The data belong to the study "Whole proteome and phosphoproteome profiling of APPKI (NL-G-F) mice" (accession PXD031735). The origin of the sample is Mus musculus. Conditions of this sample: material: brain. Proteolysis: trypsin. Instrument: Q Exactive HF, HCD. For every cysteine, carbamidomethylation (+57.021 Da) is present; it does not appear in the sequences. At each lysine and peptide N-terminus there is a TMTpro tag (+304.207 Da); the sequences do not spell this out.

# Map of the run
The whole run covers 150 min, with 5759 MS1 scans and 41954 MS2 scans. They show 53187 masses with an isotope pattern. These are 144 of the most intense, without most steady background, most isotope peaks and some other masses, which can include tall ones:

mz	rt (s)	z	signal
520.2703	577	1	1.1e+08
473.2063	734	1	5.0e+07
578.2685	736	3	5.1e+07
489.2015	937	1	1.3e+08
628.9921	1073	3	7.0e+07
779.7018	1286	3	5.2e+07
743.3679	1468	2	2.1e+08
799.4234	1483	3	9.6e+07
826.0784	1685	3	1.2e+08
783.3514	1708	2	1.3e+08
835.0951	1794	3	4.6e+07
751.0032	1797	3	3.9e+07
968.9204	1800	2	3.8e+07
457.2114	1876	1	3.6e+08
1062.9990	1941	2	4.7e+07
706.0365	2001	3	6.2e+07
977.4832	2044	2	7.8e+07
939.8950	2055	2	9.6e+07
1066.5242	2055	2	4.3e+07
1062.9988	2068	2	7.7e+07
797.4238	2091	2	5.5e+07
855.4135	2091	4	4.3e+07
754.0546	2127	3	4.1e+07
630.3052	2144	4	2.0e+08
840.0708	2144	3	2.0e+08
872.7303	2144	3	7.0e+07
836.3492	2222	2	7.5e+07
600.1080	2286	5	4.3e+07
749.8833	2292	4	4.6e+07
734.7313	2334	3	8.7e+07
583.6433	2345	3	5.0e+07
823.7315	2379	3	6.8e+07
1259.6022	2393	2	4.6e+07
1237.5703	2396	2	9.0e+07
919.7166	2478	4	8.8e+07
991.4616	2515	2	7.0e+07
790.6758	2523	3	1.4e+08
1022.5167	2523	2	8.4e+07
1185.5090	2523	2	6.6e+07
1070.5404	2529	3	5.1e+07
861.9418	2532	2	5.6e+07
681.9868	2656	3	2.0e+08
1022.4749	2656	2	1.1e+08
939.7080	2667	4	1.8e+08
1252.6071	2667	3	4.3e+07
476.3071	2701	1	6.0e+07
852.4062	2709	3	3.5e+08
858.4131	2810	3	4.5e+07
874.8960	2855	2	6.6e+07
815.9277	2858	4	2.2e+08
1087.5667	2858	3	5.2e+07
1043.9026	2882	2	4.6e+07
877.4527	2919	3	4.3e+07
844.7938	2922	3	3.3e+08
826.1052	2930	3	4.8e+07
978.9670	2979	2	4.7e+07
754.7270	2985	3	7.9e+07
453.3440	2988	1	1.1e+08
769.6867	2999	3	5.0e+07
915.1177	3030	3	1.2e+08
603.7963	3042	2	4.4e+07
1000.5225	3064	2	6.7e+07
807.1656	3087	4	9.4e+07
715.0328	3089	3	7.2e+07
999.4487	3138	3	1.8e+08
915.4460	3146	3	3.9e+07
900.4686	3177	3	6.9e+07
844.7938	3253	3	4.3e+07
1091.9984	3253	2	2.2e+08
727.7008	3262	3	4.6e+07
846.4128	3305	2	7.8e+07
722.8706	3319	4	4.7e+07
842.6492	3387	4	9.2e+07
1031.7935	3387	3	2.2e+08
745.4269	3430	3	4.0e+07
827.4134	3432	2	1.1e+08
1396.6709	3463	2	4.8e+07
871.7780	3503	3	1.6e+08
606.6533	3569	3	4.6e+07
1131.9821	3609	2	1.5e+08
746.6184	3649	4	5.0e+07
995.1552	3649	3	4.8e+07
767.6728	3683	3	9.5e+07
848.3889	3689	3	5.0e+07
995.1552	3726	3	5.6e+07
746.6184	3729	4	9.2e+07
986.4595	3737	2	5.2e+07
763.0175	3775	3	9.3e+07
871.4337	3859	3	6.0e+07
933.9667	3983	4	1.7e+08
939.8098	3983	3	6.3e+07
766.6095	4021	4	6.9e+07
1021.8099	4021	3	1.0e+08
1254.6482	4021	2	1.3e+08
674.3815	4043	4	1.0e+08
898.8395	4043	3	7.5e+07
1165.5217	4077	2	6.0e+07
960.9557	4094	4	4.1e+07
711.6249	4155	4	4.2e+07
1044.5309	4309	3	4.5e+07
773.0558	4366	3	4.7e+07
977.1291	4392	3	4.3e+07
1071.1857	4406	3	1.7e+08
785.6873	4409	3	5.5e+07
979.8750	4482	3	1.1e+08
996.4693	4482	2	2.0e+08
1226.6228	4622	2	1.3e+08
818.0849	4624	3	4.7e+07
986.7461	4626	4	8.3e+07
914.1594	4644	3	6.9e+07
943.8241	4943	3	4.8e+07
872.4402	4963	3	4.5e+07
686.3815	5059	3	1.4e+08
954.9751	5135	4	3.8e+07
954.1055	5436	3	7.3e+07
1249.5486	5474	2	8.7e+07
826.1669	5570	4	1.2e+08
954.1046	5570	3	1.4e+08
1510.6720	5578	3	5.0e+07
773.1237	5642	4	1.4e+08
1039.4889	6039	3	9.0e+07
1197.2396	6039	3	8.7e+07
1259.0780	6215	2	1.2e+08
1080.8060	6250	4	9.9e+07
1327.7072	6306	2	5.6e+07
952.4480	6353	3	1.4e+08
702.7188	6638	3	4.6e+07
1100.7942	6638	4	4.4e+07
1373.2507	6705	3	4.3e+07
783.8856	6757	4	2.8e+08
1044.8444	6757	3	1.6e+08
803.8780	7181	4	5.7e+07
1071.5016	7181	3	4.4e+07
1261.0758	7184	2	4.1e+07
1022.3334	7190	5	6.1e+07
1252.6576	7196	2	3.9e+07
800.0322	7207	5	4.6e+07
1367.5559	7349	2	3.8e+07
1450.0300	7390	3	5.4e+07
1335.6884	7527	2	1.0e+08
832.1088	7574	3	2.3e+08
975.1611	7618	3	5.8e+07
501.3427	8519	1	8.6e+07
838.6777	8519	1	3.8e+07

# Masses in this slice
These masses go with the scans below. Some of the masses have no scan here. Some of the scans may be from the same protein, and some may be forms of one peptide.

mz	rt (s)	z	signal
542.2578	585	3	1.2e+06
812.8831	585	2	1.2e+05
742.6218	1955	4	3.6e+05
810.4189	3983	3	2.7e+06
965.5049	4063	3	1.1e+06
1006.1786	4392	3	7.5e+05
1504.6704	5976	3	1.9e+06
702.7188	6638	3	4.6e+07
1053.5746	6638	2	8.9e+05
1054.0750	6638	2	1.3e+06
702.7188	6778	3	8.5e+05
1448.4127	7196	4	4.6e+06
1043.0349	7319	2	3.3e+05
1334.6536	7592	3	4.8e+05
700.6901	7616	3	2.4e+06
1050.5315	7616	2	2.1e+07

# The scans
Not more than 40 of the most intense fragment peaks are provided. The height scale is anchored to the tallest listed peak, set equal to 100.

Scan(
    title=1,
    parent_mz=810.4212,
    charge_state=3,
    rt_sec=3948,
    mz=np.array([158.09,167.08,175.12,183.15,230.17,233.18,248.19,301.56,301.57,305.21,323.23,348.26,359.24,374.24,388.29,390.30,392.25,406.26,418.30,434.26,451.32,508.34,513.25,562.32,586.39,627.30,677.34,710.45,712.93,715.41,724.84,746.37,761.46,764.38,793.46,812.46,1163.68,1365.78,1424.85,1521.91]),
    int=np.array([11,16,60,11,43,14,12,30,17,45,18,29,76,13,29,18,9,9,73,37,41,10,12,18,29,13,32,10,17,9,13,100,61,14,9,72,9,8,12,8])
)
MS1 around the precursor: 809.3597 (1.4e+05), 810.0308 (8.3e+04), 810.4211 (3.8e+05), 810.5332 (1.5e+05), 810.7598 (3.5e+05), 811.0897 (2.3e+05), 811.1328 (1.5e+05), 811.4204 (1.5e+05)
Assignments: 746.37 (b4-98), 359.24 (y3), 812.46 (y8), 761.46 (y12-64^2+), 175.12 (y1), 305.21 (whole tag), 434.26 (b1), 677.34 (b3), 562.32 (b2), 1424.85 (y11-64), 158.09 (y1-17), 406.26 (a1), 715.41 (y7), 793.46 (y12^2+), 1521.91 (y12-64)
Putative peptide: EQDS(ph)PPM(ox)KPGALDAIR, probability 99%
Source protein: Reticulon-1 (Rtn1, Q8K0T0)

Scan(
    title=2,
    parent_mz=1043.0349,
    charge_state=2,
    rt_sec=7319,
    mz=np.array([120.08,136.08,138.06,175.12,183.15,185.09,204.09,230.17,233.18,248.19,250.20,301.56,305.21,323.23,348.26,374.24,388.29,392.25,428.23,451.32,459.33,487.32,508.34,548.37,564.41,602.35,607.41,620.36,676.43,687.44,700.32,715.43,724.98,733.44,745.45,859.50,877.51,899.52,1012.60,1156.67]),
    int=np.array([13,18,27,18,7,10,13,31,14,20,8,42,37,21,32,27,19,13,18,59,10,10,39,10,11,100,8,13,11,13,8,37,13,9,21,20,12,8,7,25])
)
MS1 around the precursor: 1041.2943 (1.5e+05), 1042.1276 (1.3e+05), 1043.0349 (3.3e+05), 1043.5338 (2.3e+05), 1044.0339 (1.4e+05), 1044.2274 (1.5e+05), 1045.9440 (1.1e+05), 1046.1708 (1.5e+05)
Assignments: 602.35 (b3-98), 451.32 (y1), 508.34 (y2), 305.21 (whole tag), 715.43 (b4-98), 877.51 (y7-98), 676.43 (y4-98), 487.32 (b2-98), 607.41 (y3), 899.52 (b6-98), 700.32 (b3), 1012.60 (b7-98)
Putative peptide: S(ph)LDLPSIGGSS(ph)VGK, probability 75% / S(ph)LDLPSIGGS(ph)SVGK, probability 15% / SLDLPS(ph)IGGSS(ph)VGK, probability 5%
These differ only in where the modification sits.
Source protein: Synergin gamma (Synrg, Q5SV85)

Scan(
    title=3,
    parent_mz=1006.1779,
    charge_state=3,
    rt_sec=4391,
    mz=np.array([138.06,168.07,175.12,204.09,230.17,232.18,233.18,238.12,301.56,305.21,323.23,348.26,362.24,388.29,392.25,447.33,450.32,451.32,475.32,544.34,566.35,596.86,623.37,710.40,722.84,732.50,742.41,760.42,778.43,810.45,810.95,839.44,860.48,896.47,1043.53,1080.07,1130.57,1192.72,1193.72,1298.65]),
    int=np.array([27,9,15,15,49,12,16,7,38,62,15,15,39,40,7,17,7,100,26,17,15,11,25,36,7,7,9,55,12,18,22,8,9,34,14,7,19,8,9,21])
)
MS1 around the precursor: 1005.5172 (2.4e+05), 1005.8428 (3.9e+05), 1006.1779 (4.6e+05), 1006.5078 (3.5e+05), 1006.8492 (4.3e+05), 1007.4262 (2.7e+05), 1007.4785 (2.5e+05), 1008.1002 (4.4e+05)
Assignments: 451.32 (y1), 305.21 (whole tag), 760.42 (b5-98), 362.24 (b1), 710.40 (y4), 896.47 (y6), 475.32 (b2), 623.37 (y3), 810.95 (b10-98^2+ M+1), 1298.65 (y10), 1130.57 (y8), 810.45 (b10-98^2+), 447.33 (a2), 544.34 (b3-98), 566.35 (y2), 1043.53 (y7), 596.86 (b6-98^2+), 1193.72 (b6-98 M+1), 839.44 (y5), 1192.72 (b6-98)
Putative peptide: GIS(ph)TDKPSENPASFGESGDK as its M+1 isotope, probability 80% / GIST(ph)DKPSENPASFGESGDK as its M+1 isotope, probability 15%
These differ only in where the modification sits.
Source protein: Synergin gamma (Synrg, Q5SV85)

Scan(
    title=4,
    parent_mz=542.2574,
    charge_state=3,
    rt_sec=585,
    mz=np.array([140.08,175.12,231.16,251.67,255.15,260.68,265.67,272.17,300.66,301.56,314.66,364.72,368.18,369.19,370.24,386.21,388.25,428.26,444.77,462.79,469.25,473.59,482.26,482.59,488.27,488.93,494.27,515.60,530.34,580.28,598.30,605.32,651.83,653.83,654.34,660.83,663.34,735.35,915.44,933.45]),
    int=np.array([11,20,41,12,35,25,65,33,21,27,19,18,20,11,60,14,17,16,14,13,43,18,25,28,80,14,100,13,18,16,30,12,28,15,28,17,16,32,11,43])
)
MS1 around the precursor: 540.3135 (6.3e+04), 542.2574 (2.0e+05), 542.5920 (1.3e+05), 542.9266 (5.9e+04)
Assignments: 265.67 (b2-98^2+), 933.45 (y8-64), 469.25 (y4-64), 231.16 (b1^2+), 255.15 (y2-17), 272.17 (y2), 735.35 (y6-64), 598.30 (y5-64), 175.12 (y1), 314.66 (b2^2+), 530.34 (b2-98), 364.72 (b4-98^2+), 386.21 (y3), 369.19 (y3-17)
Putative peptide: RS(ph)PTHEM(ox)NPR, probability 98%
Source protein: Opalin (Opalin, Q7M750)

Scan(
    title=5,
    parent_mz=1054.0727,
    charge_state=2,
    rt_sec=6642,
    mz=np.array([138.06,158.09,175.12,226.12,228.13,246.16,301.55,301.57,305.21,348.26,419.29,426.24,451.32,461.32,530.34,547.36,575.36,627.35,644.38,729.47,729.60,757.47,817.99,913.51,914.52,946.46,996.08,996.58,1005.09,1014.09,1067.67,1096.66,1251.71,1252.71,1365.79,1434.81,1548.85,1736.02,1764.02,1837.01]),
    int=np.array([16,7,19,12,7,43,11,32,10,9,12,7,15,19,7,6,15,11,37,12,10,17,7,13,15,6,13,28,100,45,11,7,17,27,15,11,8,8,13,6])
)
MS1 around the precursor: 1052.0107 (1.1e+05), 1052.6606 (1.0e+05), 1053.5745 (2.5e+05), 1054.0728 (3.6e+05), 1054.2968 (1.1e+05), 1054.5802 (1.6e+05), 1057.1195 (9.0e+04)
Assignments: 246.16 (y2), 644.38 (b3-98), 1252.71 (y11 M+1), 175.12 (y1), 461.32 (b1), 1251.71 (y11), 757.47 (b4-98), 914.52 (y8 M+1), 575.36 (b2), 913.51 (y8), 305.21 (whole tag), 158.09 (y1-17), 426.24 (internal PTLN), 547.36 (a2)
Putative peptide: RNS(ph)LPQIPTLNLEAR as its M+1 isotope, probability 65%
Source protein: Protein-tyrosine kinase 2-beta (Ptk2b, Q9QVP9), if the peptide is right

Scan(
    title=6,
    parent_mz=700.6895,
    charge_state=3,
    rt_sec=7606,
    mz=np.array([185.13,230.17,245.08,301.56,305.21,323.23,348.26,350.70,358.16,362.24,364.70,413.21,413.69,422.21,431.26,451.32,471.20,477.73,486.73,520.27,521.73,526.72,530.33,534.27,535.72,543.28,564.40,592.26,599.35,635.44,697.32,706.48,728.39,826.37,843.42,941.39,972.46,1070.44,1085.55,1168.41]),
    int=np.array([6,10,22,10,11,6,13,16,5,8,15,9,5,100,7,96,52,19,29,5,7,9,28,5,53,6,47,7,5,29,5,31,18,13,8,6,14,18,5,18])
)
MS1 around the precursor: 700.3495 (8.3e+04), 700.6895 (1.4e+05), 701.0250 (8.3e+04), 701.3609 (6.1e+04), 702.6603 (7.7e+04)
Assignments: 451.32 (y1), 564.40 (y2), 706.48 (y4), 635.44 (y3), 530.33 (b3-98), 1070.44 (b7-98), 1168.41 (b7), 826.37 (b5-98), 305.21 (whole tag), 362.24 (b1), 431.26 (b2-98), 941.39 (b6-98), 358.16 (internal DEL), 697.32 (b4-98)
Putative peptide: GS(ph)VS(ph)EDELIAAIK, probability 99%
Source protein: Reticulon-1 (Rtn1, Q8K0T0)

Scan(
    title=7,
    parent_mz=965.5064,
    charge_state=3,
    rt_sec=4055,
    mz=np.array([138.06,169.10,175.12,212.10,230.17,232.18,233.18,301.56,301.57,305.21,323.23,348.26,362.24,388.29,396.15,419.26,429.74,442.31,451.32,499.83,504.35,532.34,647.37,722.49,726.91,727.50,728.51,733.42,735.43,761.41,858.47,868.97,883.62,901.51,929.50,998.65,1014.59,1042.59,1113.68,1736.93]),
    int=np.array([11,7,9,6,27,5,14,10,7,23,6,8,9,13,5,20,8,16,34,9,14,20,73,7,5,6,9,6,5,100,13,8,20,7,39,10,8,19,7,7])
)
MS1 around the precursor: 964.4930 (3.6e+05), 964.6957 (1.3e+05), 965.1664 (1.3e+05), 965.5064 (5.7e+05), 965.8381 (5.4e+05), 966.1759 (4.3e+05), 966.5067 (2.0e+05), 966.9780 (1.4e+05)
Assignments: 761.41 (b5), 647.37 (b4), 929.50 (b7), 451.32 (y1), 305.21 (whole tag), 883.62 (y2), 419.26 (b2), 532.34 (b3), 1042.59 (b8), 442.31 (y2^2+), 504.35 (a3), 858.47 (b6), 998.65 (y3), 362.24 (b1), 499.83 (y3^2+), 1014.59 (a8), 901.51 (a7), 1113.68 (y4), 169.10 (internal PA), 212.10 (internal NP), 733.42 (a5), 735.43 (y7^2+), 726.91 (y7-17^2+)
Putative peptide: GGIDNPAITS(ph)DQEVDDKK, probability 65% / GGIDNPAIT(ph)SDQEVDDKK, probability 35%
These differ only in where the modification sits.
Source protein: Rho GTPase-activating protein 5 (Arhgap5, P97393)

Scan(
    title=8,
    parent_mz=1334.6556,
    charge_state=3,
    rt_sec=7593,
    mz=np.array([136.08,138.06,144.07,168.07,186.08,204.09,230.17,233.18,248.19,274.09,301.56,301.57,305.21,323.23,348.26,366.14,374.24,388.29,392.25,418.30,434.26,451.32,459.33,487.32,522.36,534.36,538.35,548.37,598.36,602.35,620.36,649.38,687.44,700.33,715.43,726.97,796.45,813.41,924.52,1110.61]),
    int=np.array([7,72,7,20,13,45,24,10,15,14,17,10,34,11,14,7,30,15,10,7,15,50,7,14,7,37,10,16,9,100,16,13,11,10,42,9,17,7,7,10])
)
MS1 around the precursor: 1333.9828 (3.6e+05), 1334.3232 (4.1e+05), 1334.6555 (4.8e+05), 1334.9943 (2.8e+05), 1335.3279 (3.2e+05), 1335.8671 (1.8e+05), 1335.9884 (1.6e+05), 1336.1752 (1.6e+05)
Assignments: 602.35 (b3-98), 451.32 (y1), 715.43 (b4-98), 534.36 (y2-64), 305.21 (whole tag), 796.45 (y4-64), 487.32 (b2-98), 649.38 (y3-64), 700.33 (b3), 1110.61 (b17-98^2+), 598.36 (y2), 924.52 (y5-64), 813.41 (b4)
Putative peptide: S(ph)LDLPSIGGSSVGKEDSEDALS(ph)VQFDM(ox)K as its M+2 isotope, probability 30% / S(ph)LDLPS(ph)IGGSSVGKEDSEDALSVQFDM(ox)K as its M+2 isotope, probability 10% / S(ph)LDLPSIGGSSVGKEDS(ph)EDALSVQFDM(ox)K as its M+2 isotope, probability 5% / S(ph)LDLPSIGGS(ph)SVGKEDSEDALSVQFDM(ox)K as its M+2 isotope, probability 5%
These differ only in where the modification sits.
Source protein: Synergin gamma (Synrg, Q5SV85), if the peptide is right

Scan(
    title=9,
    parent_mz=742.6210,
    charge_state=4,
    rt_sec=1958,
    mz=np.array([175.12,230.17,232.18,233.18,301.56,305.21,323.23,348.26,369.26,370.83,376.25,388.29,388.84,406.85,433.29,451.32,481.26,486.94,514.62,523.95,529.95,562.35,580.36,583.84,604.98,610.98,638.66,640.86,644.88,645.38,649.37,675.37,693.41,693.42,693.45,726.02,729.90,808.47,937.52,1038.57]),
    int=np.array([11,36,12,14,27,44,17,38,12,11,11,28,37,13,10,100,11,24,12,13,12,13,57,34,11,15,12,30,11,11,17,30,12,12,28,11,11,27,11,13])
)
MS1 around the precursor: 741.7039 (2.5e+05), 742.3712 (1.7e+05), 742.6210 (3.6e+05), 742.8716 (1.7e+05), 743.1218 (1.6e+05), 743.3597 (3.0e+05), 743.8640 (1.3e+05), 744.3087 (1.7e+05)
Assignments: 451.32 (y1), 580.36 (y2), 305.21 (whole tag), 583.84 (b5^2+), 640.86 (b6^2+), 675.37 (b7-98^2+), 693.45 (y3), 808.47 (y4), 562.35 (y2-18), 1038.57 (y6), 369.26 (b1^2+), 937.52 (y5), 433.29 (b2^2+)
Putative peptide: KQGEDNS(ph)HTQDTEDLEK as its M+1 isotope, probability 90% / KQGEDNSHT(ph)QDTEDLEK as its M+1 isotope, probability 5%
These differ only in where the modification sits.
Source protein: Protein LYRIC (Mtdh, Q80WJ7)

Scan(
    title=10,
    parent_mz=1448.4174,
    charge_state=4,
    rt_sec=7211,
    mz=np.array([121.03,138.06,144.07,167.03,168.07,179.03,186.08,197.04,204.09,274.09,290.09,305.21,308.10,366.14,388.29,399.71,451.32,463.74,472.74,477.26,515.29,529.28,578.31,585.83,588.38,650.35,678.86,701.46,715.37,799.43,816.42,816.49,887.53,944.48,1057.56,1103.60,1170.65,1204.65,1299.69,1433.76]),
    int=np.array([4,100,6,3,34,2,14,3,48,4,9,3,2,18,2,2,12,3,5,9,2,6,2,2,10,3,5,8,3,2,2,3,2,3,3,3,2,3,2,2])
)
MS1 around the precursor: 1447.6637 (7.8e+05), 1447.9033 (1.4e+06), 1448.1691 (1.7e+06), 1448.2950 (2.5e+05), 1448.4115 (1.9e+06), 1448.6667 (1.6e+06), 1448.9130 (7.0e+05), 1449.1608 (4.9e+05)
Assignments: none made
Putative peptide: none found

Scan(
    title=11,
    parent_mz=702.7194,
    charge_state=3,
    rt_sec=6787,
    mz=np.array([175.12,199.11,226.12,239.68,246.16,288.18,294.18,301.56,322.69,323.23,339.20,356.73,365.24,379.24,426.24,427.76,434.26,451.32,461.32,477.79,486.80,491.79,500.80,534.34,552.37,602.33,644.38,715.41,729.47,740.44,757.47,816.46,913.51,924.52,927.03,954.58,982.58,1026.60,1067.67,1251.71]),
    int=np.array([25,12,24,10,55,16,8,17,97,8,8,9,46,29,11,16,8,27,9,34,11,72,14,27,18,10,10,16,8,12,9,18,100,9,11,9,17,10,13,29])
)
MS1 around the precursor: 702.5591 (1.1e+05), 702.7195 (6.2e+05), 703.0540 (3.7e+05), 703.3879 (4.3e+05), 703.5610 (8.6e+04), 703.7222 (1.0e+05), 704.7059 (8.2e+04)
Assignments: 913.51 (y8), 322.69 (b3-98^2+), 491.79 (b6-98^2+), 246.16 (y2), 379.24 (b4-98^2+), 1251.71 (y11), 175.12 (y1), 226.12 (internal PQ), 816.46 (y7), 982.58 (b6-98), 715.41 (y6), 288.18 (b2^2+), 427.76 (b5-98^2+), 199.11 (internal PT), 426.24 (internal PTLN), 1026.60 (y9), 602.33 (y5), 644.38 (b3-98), 757.47 (b4-98), 461.32 (b1), 339.20 (internal LPQ)
Putative peptide: RNS(ph)LPQIPTLNLEAR, probability 99%
Source protein: Protein-tyrosine kinase 2-beta (Ptk2b, Q9QVP9)

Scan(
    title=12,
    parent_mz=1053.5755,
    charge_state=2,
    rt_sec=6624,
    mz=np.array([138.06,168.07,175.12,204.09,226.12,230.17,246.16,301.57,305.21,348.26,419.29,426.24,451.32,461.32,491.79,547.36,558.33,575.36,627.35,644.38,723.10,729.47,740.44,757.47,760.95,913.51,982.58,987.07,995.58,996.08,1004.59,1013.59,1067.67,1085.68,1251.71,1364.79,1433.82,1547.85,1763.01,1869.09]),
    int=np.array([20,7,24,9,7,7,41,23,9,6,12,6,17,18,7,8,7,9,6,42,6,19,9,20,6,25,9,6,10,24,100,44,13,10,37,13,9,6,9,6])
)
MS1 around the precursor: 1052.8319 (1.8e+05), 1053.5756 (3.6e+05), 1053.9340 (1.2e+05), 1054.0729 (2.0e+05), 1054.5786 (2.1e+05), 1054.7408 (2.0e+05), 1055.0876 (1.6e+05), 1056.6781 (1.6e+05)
The same neutral mass as scan 11, in a different charge state, but 3 min earlier. Recurring here: that scan's b1, y1, y2, y8 and y11.
Assignments: 1004.59 (p-98^2+), 644.38 (b3-98), 246.16 (y2), 1251.71 (y11), 913.51 (y8), 175.12 (y1), 757.47 (b4-98), 461.32 (b1), 1364.79 (y12), 1433.82 (y13-98), 982.58 (b6-98), 575.36 (b2), 1763.01 (b13-98), 305.21 (whole tag), 547.36 (a2), 226.12 (internal PQ), 558.33 (b2-17), 426.24 (internal PTLN), 760.95 (b11-98^2+), 1547.85 (y14-98)
Putative peptide: RNS(ph)LPQIPTLNLEAR, probability 99%
Source protein: Protein-tyrosine kinase 2-beta (Ptk2b, Q9QVP9)

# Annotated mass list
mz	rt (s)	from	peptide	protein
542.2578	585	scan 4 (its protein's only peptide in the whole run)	RS(ph)PTHEM(ox)NPR	Opalin (rests on one peptide)
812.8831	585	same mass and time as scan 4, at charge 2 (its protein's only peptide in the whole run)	RS(ph)PTHEM(ox)NPR	Opalin (rests on one peptide)
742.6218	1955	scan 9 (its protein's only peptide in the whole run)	KQGEDNS(ph)HTQDTEDLEK as its M+1 isotope (site uncertain)	Mtdh (rests on one peptide)
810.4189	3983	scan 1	EQDS(ph)PPM(ox)KPGALDAIR	Rtn1
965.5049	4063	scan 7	GGIDNPAITS(ph)DQEVDDKK (site uncertain)	Arhgap5
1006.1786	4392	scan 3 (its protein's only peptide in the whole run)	GIS(ph)TDKPSENPASFGESGDK as its M+1 isotope (site uncertain)	Synrg (rests on one peptide)
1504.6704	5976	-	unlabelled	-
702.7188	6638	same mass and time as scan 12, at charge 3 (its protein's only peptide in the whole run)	RNS(ph)LPQIPTLNLEAR	Ptk2b (rests on one peptide)
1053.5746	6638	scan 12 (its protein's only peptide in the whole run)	RNS(ph)LPQIPTLNLEAR	Ptk2b (rests on one peptide)
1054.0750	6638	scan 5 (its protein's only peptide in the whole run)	RNS(ph)LPQIPTLNLEAR as its M+1 isotope (uncertain)	Ptk2b, if the peptide is right (rests on one peptide)
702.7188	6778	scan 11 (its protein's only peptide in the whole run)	RNS(ph)LPQIPTLNLEAR	Ptk2b (rests on one peptide)
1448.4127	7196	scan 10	unlabelled	-
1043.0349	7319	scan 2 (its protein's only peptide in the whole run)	S(ph)LDLPSIGGSS(ph)VGK (site uncertain)	Synrg (rests on one peptide)
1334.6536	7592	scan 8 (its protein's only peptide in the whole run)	S(ph)LDLPSIGGSSVGKEDSEDALS(ph)VQFDM(ox)K as its M+2 isotope (only a guess)	Synrg, if the peptide is right (rests on one peptide)
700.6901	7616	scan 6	GS(ph)VS(ph)EDELIAAIK	Rtn1
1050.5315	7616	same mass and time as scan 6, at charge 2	GS(ph)VS(ph)EDELIAAIK	Rtn1

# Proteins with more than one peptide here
- Scans 1 and 6: 2 peptides of Reticulon-1 (Rtn1, Q8K0T0). These scans cover residues 349-361 and 484-499 of its 780 residues.
- Scans 2 and 3: 2 peptides of Synergin gamma (Synrg, Q5SV85). These scans cover residues 515-534 and 804-817 of its 1306 residues. Scan 8 may belong here too.